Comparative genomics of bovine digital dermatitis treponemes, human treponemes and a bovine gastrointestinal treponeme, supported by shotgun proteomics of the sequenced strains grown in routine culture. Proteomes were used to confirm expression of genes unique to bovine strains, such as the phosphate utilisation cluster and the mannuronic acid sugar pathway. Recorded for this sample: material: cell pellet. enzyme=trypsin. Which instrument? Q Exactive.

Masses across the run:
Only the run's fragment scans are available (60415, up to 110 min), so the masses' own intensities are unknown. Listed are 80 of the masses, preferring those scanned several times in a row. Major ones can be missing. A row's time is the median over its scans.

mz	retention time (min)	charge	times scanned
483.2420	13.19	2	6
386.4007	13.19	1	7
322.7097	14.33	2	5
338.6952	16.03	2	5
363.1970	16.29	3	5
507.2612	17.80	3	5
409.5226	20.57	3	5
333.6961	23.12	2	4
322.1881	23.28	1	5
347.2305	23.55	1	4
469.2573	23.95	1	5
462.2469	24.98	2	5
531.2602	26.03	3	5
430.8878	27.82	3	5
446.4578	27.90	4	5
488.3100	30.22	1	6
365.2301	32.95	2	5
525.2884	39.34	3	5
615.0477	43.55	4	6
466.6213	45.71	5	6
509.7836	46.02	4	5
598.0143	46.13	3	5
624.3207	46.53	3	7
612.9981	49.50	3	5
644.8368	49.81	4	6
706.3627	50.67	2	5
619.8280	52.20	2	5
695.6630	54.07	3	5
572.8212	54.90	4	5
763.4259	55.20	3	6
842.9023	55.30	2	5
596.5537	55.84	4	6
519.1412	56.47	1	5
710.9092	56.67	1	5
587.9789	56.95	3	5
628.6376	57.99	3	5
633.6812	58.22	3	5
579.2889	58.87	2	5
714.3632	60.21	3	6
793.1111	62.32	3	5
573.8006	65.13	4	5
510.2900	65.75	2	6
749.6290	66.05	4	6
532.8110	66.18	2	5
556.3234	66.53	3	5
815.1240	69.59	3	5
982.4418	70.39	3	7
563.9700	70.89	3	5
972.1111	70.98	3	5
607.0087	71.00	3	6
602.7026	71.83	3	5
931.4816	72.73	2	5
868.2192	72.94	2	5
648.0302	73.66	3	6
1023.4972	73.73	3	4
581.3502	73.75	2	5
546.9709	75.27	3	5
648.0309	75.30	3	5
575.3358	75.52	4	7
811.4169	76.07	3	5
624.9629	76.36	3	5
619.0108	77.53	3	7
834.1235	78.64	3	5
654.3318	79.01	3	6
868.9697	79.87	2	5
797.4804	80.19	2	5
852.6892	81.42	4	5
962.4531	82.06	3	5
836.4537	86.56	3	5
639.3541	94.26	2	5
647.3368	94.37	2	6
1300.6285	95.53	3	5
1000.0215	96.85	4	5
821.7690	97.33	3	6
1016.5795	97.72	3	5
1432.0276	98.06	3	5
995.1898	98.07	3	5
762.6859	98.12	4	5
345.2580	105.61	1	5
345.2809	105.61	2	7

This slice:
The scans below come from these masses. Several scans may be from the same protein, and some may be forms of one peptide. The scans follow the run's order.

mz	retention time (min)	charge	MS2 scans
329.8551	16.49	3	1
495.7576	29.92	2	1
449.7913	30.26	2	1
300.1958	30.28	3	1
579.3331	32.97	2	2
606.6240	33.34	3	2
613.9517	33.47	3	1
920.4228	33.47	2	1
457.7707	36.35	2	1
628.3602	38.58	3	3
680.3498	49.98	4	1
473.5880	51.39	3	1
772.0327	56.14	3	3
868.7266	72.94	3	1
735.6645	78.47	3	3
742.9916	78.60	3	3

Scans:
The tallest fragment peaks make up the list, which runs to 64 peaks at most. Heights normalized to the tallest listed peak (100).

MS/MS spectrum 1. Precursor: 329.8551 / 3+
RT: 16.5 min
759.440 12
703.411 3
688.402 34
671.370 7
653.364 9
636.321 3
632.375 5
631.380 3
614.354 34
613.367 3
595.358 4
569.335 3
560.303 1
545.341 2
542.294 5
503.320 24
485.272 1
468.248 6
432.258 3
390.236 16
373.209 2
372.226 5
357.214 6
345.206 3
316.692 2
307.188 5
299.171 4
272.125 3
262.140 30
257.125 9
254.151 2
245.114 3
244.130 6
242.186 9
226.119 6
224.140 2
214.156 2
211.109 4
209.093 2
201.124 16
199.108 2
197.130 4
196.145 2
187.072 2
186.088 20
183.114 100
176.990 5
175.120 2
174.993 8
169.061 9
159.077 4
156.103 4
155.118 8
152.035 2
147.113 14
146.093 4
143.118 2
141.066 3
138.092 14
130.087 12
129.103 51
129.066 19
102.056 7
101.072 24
What it could be:
1. EVAGQLKDK (0.99)
Peak annotations:
- y1, 147.113
- y2, 262.140
- y3, 390.236
- y4, 503.320
- y5, 631.380
- y6, 688.402
- y7, 759.440
- y1-H2O, 129.103
- y1-NH3, 130.087
- y2-H2O, 244.130
- y2-NH3, 245.114
- y3-H2O, 372.226
- y3-NH3, 373.209
- y5-H2O, 613.367
- y5-NH3, 614.354
- y5-H2O(2+), 307.188
- y6-NH3, 671.370
- b2-H2O, 211.109
- a1, 102.056
- a2, 201.124
- internal AGQ, 257.125
- internal GQL, 299.171
- internal LKD, 357.214
- internal QLKD, 485.272
- Q immonium, 101.072
Looks chimeric with: TDAASLKER [z=3] - y1 175.120, y3 432.258, y4 545.341, y5 632.375, y6 703.411

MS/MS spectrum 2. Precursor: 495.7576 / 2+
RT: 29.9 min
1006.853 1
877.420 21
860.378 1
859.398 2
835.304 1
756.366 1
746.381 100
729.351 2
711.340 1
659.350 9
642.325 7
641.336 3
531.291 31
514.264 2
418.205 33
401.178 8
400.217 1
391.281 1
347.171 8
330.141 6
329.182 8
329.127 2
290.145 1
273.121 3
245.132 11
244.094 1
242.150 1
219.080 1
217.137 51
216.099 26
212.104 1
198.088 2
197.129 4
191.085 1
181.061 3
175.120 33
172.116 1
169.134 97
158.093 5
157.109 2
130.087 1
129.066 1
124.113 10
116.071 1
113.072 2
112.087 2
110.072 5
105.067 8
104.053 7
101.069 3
What it could be:
1. LMSQIAGDR (0.99)
Peak annotations:
- y1, 175.120
- y2, 290.145
- y3, 347.171
- y4, 418.205
- y5, 531.291
- y6, 659.350
- y7, 746.381
- y8, 877.420
- b2, 245.132
- y1-H2O, 157.109
- y1-NH3, 158.093
- y2-NH3, 273.121
- y3-NH3, 330.141
- y4-NH3, 401.178
- y5-NH3, 514.264
- y6-H2O, 641.336
- y6-NH3, 642.325
- y7-NH3, 729.351
- a2, 217.137
- internal AG, 129.066
- internal MS-CO, 191.085
- internal SQ-H2O, 198.088
- internal SQ, 216.099
- internal MS, 219.080
- internal QI, 242.150
- internal AGD, 244.094
- internal SQI, 329.182
- internal SQIA, 400.217
- M immonium, 104.053
- R-NH3 immonium, 112.087

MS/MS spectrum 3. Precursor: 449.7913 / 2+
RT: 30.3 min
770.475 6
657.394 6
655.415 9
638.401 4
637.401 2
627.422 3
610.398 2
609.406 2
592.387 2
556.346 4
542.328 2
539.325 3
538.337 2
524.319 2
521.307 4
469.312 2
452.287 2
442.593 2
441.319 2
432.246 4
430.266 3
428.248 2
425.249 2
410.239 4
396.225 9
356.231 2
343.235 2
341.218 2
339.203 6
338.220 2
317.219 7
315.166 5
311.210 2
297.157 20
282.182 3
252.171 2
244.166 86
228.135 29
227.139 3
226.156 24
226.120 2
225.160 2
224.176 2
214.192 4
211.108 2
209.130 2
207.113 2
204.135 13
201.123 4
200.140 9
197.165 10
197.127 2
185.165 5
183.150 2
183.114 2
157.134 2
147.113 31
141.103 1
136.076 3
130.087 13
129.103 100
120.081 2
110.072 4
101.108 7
What it could be:
1. KLNLSVPK (0.99)
Peak annotations:
- y1, 147.113
- y2, 244.166
- y3, 343.235
- y4, 430.266
- y6, 657.394
- y7, 770.475
- b3, 356.231
- b4, 469.312
- b5, 556.346
- b6, 655.415
- y1-H2O, 129.103
- y1-NH3, 130.087
- y2-NH3, 227.139
- b2-H2O, 224.176
- b2-NH3, 225.160
- b3-H2O, 338.220
- b3-NH3, 339.203
- b4-NH3, 452.287
- b4-H2O(2+), 226.156
- b5-H2O, 538.337
- b5-NH3, 539.325
- b6-H2O, 637.401
- a1, 101.108
- a2, 214.192
- a4, 441.319
- a6, 627.422
- internal LS-H2O, 183.114
- internal VP, 197.127
- internal LN-CO, 200.140
- internal LS, 201.123
- internal LN, 228.135
- internal NLS-H2O, 297.157
- internal NLS, 315.166
- internal LNL, 341.218
- internal LNLS, 428.248

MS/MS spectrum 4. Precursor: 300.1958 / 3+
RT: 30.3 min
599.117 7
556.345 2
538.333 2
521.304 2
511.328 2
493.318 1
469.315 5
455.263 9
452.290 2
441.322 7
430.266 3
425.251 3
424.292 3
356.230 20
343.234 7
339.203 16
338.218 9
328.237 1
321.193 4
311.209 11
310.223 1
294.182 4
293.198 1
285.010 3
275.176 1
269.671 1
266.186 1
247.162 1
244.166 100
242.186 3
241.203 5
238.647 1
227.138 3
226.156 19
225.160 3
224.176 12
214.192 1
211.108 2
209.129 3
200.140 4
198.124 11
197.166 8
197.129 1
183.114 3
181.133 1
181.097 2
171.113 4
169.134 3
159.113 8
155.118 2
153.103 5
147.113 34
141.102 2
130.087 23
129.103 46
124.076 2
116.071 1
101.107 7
The same neutral mass as scan 3, at another charge and at about the same time. The peaks in common include scan 3's b3, b4, b5, y1, y2, y3 and y4.
What it could be:
1. KLNLSVPK (0.99)
Peak annotations:
- y1, 147.113
- y2, 244.166
- y3, 343.234
- y4, 430.266
- b2, 242.186
- b3, 356.230
- b4, 469.315
- b5, 556.345
- y1-H2O, 129.103
- y1-NH3, 130.087
- y2-NH3, 227.138
- b2-H2O, 224.176
- b2-NH3, 225.160
- b3-H2O, 338.218
- b3-NH3, 339.203
- b4-NH3, 452.290
- b4-H2O(2+), 226.156
- b5-H2O, 538.333
- b5-H2O(2+), 269.671
- a1, 101.107
- a2, 214.192
- a3, 328.237
- a4, 441.322
- internal VP-CO, 169.134
- internal VP, 197.129

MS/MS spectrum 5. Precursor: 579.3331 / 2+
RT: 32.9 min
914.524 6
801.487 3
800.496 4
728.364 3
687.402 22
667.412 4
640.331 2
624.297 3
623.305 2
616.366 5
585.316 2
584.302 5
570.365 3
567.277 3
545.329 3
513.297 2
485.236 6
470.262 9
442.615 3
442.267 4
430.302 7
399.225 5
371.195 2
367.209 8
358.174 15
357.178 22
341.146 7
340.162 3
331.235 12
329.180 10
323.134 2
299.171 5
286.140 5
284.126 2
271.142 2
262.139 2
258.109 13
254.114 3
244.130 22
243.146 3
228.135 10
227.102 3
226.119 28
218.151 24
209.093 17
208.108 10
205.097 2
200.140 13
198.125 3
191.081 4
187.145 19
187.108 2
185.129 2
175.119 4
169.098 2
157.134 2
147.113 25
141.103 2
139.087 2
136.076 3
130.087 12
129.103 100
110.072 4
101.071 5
What it could be:
1. DKNIAADVIAK (0.99)
Peak annotations:
- y1, 147.113
- y2, 218.151
- y3, 331.235
- y4, 430.302
- y5, 545.329
- y6, 616.366
- y7, 687.402
- y8, 800.496
- y9, 914.524
- b2, 244.130
- b3, 358.174
- b7, 728.364
- y1-H2O, 129.103
- y1-NH3, 130.087
- y2-H2O, 200.140
- y10-NH3(2+), 513.297
- b2-H2O, 226.119
- b2-NH3, 227.102
- b3-H2O, 340.162
- b3-NH3, 341.146
- internal AAD, 258.109
- internal ADV, 286.140
- internal NIA, 299.171
- internal AADV, 357.178
- internal IAAD, 371.195
- internal ADVI, 399.225

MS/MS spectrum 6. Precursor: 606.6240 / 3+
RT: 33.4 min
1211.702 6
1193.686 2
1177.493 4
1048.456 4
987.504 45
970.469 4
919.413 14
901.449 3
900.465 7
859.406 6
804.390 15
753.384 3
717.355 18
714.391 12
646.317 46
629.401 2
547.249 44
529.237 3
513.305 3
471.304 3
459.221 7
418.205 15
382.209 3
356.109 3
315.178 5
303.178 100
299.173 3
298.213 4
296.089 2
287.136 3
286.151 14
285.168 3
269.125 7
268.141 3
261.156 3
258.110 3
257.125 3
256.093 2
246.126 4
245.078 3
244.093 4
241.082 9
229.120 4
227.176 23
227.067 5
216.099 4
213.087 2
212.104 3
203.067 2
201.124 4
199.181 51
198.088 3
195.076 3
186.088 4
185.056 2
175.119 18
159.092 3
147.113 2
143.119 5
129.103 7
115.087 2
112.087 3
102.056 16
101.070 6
What it could be:
1. ILANTQEEDSAVEDQR (0.99)
Peak annotations:
- y1, 175.119
- y2, 303.178
- y3, 418.205
- y4, 547.249
- y5, 646.317
- y6, 717.355
- y7, 804.390
- y8, 919.413
- y9, 1048.456
- y10, 1177.493
- b2, 227.176
- b3, 298.213
- b5, 513.305
- y2-H2O, 285.168
- y2-NH3, 286.151
- y4-H2O, 529.237
- b7-NH3, 753.384
- a2, 199.181
- internal DS-H2O, 185.056
- internal AN, 186.088
- internal NT-H2O, 198.088
- internal VE-CO, 201.124
- internal DS, 203.067
- internal NT, 216.099
- internal ED-H2O, 227.067
- internal VE, 229.120
- internal DQ, 244.093
- internal ED, 245.078
- internal QE, 258.110
- internal ANT-H2O, 269.125
- internal ANT, 287.136
- internal LAN, 299.173
- Q immonium, 101.070
- E immonium, 102.056
- R-NH3 immonium, 112.087
Looks chimeric with: LISWNERPAK [z=2] - y1 147.113, y4 471.304, y6 714.391, y7 900.465, y8 987.504

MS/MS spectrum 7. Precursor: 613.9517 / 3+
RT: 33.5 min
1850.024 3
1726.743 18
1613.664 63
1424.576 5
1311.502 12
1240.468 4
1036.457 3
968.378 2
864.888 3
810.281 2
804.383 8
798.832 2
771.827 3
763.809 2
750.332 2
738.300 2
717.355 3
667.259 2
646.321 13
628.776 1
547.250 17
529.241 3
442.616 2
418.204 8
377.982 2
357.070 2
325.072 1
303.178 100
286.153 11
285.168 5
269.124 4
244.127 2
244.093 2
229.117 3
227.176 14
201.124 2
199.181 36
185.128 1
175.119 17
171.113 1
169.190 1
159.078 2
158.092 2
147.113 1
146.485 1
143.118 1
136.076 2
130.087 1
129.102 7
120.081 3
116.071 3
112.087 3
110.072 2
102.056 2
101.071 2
Against scan 6, the neutral mass is about 21.98 Da heavier. Recurring here: scan 6's b2, y1, y2, y3, y4, y5, y6 and y7.
What it could be:
1. ILANTQEEDSAVEDQR with a sodium ion in place of a proton (+21.982 Da); the site is not settled (0.90)
Peak annotations:
- y1, 175.119
- y2, 303.178
- y3, 418.204
- y4, 547.250
- y5, 646.321
- y6, 717.355
- y7, 804.383
- y13(2+), 771.827
- y14, 1613.664
- y15, 1726.743
- b2, 227.176
- b9, 1036.457
- y1-NH3, 158.092
- y2-H2O, 285.168
- y2-NH3, 286.153
- y4-H2O, 529.241
- y14-NH3(2+), 798.832
- a2, 199.181
- internal AV-CO, 143.118
- internal SA, 159.078
- internal AV, 171.113
- internal LA, 185.128
- internal VE-CO, 201.124
- internal VE, 229.117
- internal DQ, 244.093
- Q immonium, 101.071
- E immonium, 102.056
- R-NH3 immonium, 112.087

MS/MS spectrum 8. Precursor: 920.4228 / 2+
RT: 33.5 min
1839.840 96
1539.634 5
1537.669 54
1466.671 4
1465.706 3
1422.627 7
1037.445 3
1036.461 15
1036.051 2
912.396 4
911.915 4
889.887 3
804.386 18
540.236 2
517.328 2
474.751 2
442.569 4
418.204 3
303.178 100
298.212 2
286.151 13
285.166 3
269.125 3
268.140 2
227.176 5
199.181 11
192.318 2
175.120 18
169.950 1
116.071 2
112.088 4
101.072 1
What it could be:
1. ILANTQEEDSAVEDQR and a sodium ion in place of a proton (+21.982 Da), position not fixed by the fragments (0.40)
2. anything else (0.60)
Peak annotations:
- y1, 175.120
- y2, 303.178
- y3, 418.204
- y7, 804.386
- b2, 227.176
- b3, 298.212
- b9, 1036.461
- b13, 1422.627
- b14, 1537.669
- y2-H2O, 285.166
- y2-NH3, 286.151
- a2, 199.181
- prec-NH3(2+), 911.915
- prec, 1839.840
- Q immonium, 101.072
- R-NH3 immonium, 112.088

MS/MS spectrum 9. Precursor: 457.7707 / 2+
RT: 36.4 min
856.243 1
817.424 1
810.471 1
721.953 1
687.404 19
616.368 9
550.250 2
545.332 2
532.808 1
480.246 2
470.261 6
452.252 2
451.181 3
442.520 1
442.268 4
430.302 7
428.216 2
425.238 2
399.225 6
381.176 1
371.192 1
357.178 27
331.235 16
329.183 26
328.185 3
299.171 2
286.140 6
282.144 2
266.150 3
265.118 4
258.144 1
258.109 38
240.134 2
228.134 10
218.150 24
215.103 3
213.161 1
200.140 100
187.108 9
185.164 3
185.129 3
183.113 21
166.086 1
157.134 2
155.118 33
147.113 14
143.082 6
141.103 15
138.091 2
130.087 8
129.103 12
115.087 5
Relative to scan 5, this peptide measures about 243.12 Da lighter. The peaks in common include scan 5's y1, y2, y3, y4, y5, y6 and y7.
What it could be:
1. NIAADVIAK (0.99)
Peak annotations:
- y1, 147.113
- y2, 218.150
- y3, 331.235
- y4, 430.302
- y5, 545.332
- y6, 616.368
- y7, 687.404
- b2, 228.134
- b3, 299.171
- y1-H2O, 129.103
- y1-NH3, 130.087
- b3-NH3, 282.144
- a2, 200.140
- internal AA-CO, 115.087
- internal AA, 143.082
- internal IA-CO, 157.134
- internal IA, 185.129
- internal VI-CO, 185.164
- internal DV-CO, 187.108
- internal VI, 213.161
- internal DV, 215.103
- internal AAD, 258.109
- internal ADV, 286.140
- internal DVI, 328.185
- internal AADV, 357.178
- internal IAAD, 371.192
- internal ADVI, 399.225

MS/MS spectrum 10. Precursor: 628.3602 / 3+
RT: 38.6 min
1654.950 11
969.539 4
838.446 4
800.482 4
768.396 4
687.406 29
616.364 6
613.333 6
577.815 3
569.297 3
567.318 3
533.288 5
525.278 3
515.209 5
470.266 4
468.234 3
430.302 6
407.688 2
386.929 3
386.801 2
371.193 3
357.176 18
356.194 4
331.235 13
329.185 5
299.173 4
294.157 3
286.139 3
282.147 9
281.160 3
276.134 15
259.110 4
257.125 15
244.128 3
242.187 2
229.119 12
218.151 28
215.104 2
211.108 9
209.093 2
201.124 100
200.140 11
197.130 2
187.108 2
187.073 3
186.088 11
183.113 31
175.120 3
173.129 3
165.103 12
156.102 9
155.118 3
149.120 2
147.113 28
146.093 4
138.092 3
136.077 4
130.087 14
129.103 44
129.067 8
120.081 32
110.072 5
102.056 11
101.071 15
Compared with scan 5, the neutral mass is about 725.41 Da heavier. Recurring here: that scan's y1, y2, y3, y4, y6, y7 and y8. Moved by the same mass: that scan's b2 to 969.539 (b9 here).
What it could be:
1. EVAGQLKDKNIAADVIAK (0.99)
Peak annotations:
- y1, 147.113
- y2, 218.151
- y3, 331.235
- y4, 430.302
- y6, 616.364
- y7, 687.406
- y8, 800.482
- y16, 1654.950
- b2, 229.119
- b4, 357.176
- b9, 969.539
- y1-H2O, 129.103
- y1-NH3, 130.087
- y2-H2O, 200.140
- b2-H2O, 211.108
- b3-H2O, 282.147
- b10-H2O(2+), 533.288
- a1, 102.056
- a2, 201.124
- a4, 329.185
- internal AG, 129.067
- internal GQ, 186.088
- internal AD, 187.073
- internal DV-CO, 187.108
- internal DV, 215.104
- internal LK, 242.187
- internal KD, 244.128
- internal AGQ, 257.125
- internal ADV, 286.139
- internal GQL, 299.173
- internal VAGQ, 356.194
- internal IAAD, 371.193
- Q immonium, 101.071

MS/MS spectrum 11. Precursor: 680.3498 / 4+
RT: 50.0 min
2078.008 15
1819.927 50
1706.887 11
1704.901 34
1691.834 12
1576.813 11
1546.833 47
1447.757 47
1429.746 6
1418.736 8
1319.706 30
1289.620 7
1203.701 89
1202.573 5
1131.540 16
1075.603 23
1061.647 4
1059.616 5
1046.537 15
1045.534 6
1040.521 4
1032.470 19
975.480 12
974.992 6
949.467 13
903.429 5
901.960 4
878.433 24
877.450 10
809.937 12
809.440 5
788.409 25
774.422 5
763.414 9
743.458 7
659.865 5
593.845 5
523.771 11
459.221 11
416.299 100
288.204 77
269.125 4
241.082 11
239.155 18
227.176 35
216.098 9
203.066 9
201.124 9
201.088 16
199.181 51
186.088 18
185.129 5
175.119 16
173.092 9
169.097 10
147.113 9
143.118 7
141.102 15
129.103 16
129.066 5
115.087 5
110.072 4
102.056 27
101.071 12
Compared with scan 6, this peptide measures about 900.52 Da heavier. Recurring here: that scan's b2. Shifted by that mass: that scan's y2 to 1203.701 (y10 here), y4 to 1447.757 (y12 here), y5 to 1546.833 (y13 here), y7 to 1704.901 (y15 here), y8 to 1819.927 (y16 here).
What it could be:
1. ILANTQEEDSAVEDQRAFVADLRK (0.99)
Peak annotations:
- y1, 147.113
- y3, 416.299
- y10, 1203.701
- y11(2+), 659.865
- y12, 1447.757
- y13, 1546.833
- y14(2+), 809.440
- y15, 1704.901
- y16, 1819.927
- y17(2+), 974.992
- y18, 2078.008
- b2, 227.176
- y1-H2O, 129.103
- y10-NH3(2+), 593.845
- y12-H2O, 1429.746
- y16-NH3(2+), 901.960
- y21-NH3(2+), 1202.573
- a2, 199.181
- internal LA, 185.129
- internal AN, 186.088
- internal DS, 203.066
- internal NT, 216.098
- Q immonium, 101.071
- E immonium, 102.056

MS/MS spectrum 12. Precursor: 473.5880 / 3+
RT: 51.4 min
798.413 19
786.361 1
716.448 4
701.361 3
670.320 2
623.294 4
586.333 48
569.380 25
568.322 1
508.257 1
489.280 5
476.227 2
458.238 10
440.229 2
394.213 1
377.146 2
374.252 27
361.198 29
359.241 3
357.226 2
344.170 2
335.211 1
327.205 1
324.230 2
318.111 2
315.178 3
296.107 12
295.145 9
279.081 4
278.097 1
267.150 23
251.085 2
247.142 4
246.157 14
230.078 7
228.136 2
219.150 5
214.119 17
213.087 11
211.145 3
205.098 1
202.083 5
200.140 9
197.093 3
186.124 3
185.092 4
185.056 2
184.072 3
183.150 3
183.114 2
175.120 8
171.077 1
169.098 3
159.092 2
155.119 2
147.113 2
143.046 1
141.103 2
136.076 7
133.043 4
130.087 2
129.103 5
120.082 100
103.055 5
What it could be:
1. FFVNLPDPDARK (0.99)
Peak annotations:
- y1, 147.113
- y3, 374.252
- y4, 489.280
- y5, 586.333
- y6, 701.361
- y7, 798.413
- b2, 295.145
- b3, 394.213
- b4, 508.257
- y1-H2O, 129.103
- y1-NH3, 130.087
- y3-NH3, 357.226
- y5-H2O, 568.322
- a2, 267.150
- internal LP-CO, 183.150
- internal PD-CO, 185.092
- internal VN-CO, 186.124
- internal NL-CO, 200.140
- internal LP, 211.145
- internal PD, 213.087
- internal VN, 214.119
- internal NL, 228.136
- internal VNL, 327.205
- internal PDAR, 440.229
- F immonium, 120.082

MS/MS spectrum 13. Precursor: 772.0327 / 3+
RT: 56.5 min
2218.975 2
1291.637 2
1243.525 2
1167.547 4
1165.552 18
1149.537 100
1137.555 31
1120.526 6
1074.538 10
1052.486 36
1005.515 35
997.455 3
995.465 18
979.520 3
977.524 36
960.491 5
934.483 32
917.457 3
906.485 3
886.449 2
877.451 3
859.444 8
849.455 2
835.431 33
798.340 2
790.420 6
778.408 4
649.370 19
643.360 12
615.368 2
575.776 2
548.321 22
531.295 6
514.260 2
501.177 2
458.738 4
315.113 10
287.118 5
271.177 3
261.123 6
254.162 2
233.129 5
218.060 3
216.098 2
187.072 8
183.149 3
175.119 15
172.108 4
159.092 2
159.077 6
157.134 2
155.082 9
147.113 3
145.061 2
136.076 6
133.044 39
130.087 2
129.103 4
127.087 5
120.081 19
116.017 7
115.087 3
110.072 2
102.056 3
What it could be:
1. RPLFEFSGAC(cam)PGC(cam)GETPYIR (0.99)
Peak annotations:
- y1, 175.119
- y4, 548.321
- y5, 649.370
- y6, 778.408
- y7, 835.431
- y8, 995.465
- y9, 1052.486
- y10, 1149.537
- b2, 254.162
- b5, 643.360
- b6, 790.420
- b7, 877.451
- b8, 934.483
- b9, 1005.515
- b10, 1165.552
- y2-NH3, 271.177
- y4-NH3, 531.295
- b7-H2O, 859.444
- b8-NH3, 917.457
- b8-H2O(2+), 458.738
- a5, 615.368
- a8, 906.485
- a9, 977.524
- a10, 1137.555
- internal PG-CO, 127.087
- internal SG, 145.061
- internal PG, 155.082
- internal GE-CO, 159.077
- internal GE, 187.072
- internal SGA, 216.098
- internal GC(cam), 218.060
- internal PY-CO, 233.129
- internal PY, 261.123
- internal C(cam)PG, 315.113
- internal PGC(cam)GE, 501.177
- E immonium, 102.056
- F immonium, 120.081
- C(cam) immonium, 133.044
- Y immonium, 136.076

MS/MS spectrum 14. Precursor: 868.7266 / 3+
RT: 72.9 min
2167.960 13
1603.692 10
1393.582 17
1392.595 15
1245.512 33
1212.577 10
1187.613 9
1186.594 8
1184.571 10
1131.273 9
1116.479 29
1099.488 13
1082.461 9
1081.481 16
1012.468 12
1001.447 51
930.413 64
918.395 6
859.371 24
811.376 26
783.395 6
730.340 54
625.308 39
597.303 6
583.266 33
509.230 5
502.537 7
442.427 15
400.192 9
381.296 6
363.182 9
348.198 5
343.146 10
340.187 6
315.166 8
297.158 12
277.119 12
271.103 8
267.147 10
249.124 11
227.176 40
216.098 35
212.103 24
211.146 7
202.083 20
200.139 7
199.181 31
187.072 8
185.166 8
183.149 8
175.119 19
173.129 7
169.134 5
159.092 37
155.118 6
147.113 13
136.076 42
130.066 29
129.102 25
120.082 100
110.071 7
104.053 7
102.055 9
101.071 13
What it could be:
1. ADGRGPAWSNSLFEDAAEFGYGMR (0.99)
Peak annotations:
- y1, 175.119
- y3, 363.182
- y5, 583.266
- y6, 730.340
- y7, 859.371
- y8, 930.413
- y9, 1001.447
- y10, 1116.479
- y11, 1245.512
- y12, 1392.595
- b2, 187.072
- b4, 400.192
- b7, 625.308
- b8, 811.376
- b10, 1012.468
- b11, 1099.488
- b12, 1212.577
- b15, 1603.692
- b11-H2O, 1081.481
- b11-NH3, 1082.461
- a3, 216.098
- a8, 783.395
- internal SN, 202.083
- internal FE-CO, 249.124
- internal FE, 277.119
- internal NSL-H2O, 297.158
- internal NSL, 315.166
- E immonium, 102.055
- M immonium, 104.053
- F immonium, 120.082
- Y immonium, 136.076
- W immonium, 159.092

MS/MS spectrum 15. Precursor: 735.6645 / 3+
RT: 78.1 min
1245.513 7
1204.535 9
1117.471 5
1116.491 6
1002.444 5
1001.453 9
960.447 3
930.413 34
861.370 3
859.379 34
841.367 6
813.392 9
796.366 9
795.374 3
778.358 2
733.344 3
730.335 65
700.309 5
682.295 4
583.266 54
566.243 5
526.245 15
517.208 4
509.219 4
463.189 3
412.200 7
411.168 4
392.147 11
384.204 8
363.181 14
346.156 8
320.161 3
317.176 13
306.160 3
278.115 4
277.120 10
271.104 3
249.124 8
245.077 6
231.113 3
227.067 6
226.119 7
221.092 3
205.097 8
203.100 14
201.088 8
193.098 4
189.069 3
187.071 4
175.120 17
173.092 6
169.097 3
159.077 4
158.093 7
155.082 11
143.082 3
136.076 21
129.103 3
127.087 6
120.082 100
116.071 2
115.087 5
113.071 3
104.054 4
Against scan 14, this peptide measures about 399.19 Da lighter. Recurring here: scan 14's y3, y5, y6, y7, y8, y9, y10 and y11. Moved by the same mass: scan 14's b7 to 226.119 (b3 here), b8 to 412.200 (b4 here), b11 to 700.309 (b7 here), b12 to 813.392 (b8 here).
What it could be:
1. GPAWSNSLFEDAAEFGYGMR (0.99)
Peak annotations:
- y1, 175.120
- y2, 306.160
- y3, 363.181
- y4, 526.245
- y5, 583.266
- y6, 730.335
- y7, 859.379
- y8, 930.413
- y9, 1001.453
- y10, 1116.491
- y11, 1245.513
- b2, 155.082
- b3, 226.119
- b4, 412.200
- b7, 700.309
- b8, 813.392
- b11, 1204.535
- y1-NH3, 158.093
- y3-NH3, 346.156
- y4-NH3, 509.219
- y5-NH3, 566.243
- y7-H2O, 841.367
- b7-H2O, 682.295
- b8-H2O, 795.374
- b8-NH3, 796.366
- a2, 127.087
- a4, 384.204
- internal AA-CO, 115.087
- internal AA, 143.082
- internal DA-CO, 159.077
- internal PA, 169.097
- internal AE-CO, 173.092
- internal DA, 187.071
- internal GM, 189.069
- internal GY-CO, 193.098
- internal AE, 201.088
- internal FG, 205.097
- internal GY, 221.092
- internal ED-H2O, 227.067
- internal ED, 245.077
- internal FE-CO, 249.124
- internal FE, 277.120
- internal GYG, 278.115
- internal FED, 392.147
- M immonium, 104.054
- F immonium, 120.082
- Y immonium, 136.076

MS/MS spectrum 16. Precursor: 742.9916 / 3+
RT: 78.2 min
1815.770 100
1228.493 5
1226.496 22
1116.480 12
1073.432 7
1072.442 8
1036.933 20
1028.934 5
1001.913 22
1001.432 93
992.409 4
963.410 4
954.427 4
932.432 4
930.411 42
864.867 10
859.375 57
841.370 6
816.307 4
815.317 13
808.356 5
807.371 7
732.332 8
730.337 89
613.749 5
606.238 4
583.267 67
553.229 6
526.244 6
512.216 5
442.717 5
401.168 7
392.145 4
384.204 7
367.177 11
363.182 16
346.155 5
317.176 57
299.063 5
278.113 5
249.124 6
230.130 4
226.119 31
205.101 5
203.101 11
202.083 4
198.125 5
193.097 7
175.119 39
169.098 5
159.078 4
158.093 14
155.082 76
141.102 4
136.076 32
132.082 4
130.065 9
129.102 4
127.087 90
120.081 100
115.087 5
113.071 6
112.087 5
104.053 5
Against scan 15, this peptide measures about 21.98 Da heavier. The peaks in common include scan 15's y3, y4, y5, y6, y7, y8, y9 and y10. Shifted by that mass: scan 15's b11 to 1226.496.
What it could be:
1. GPAWSNSLFEDAAEFGYGMR + a sodium ion in place of a proton (+21.982 Da) (site open) (0.90)
Peak annotations:
- y1, 175.119
- y3, 363.182
- y4, 526.244
- y5, 583.267
- y6, 730.337
- y7, 859.375
- y8, 930.411
- y9, 1001.432
- y10, 1116.480
- y15(2+), 864.867
- y16, 1815.770
- y18(2+), 1036.933
- b2, 155.082
- b3, 226.119
- b11, 1226.496
- y1-NH3, 158.093
- y3-NH3, 346.155
- y7-H2O, 841.370
- y17-H2O(2+), 992.409
- a2, 127.087
- a3, 198.125
- internal PA-CO, 141.102
- internal PA, 169.098
- internal SN, 202.083
- internal GYG, 278.113
- M immonium, 104.053
- R-NH3 immonium, 112.087
- F immonium, 120.081
- Y immonium, 136.076

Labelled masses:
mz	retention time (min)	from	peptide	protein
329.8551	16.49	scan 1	EVAGQLKDK	nifJ
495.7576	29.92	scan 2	LMSQIAGDR	nifJ
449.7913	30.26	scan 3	KLNLSVPK	nifJ
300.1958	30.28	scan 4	KLNLSVPK	nifJ
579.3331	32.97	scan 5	DKNIAADVIAK	nifJ
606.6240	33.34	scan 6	ILANTQEEDSAVEDQR	nifJ
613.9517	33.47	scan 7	ILANTQEEDSAVEDQR with a sodium ion in place of a proton (+21.982 Da); the site is not settled	nifJ
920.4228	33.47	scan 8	ILANTQEEDSAVEDQR and a sodium ion in place of a proton (+21.982 Da), position not fixed by the fragments (only a guess)	nifJ, if the peptide is right
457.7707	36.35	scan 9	NIAADVIAK	nifJ
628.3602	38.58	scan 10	EVAGQLKDKNIAADVIAK	nifJ
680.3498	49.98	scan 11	ILANTQEEDSAVEDQRAFVADLRK	nifJ
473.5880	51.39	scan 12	FFVNLPDPDARK	nifJ
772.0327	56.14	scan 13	RPLFEFSGAC(cam)PGC(cam)GETPYIR	nifJ
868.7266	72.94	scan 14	ADGRGPAWSNSLFEDAAEFGYGMR	nifJ
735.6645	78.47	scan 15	GPAWSNSLFEDAAEFGYGMR	nifJ
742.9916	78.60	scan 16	GPAWSNSLFEDAAEFGYGMR and a sodium ion in place of a proton (+21.982 Da), position not fixed by the fragments	nifJ

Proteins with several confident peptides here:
- Scans 1, 2, 3, 4, 5, 6, 7, 9, 10, 11, 12, 13, 14, 15 and 16: 12 peptides of Pyruvate:ferredoxin (Flavodoxin) oxidoreductase (nifJ, A0AAE6IT83, Treponema phagedenis). These scans cover residues 793-811, 817-845, 871-894 and 906-947 of its 1184 residues. Scan 8 may belong here too.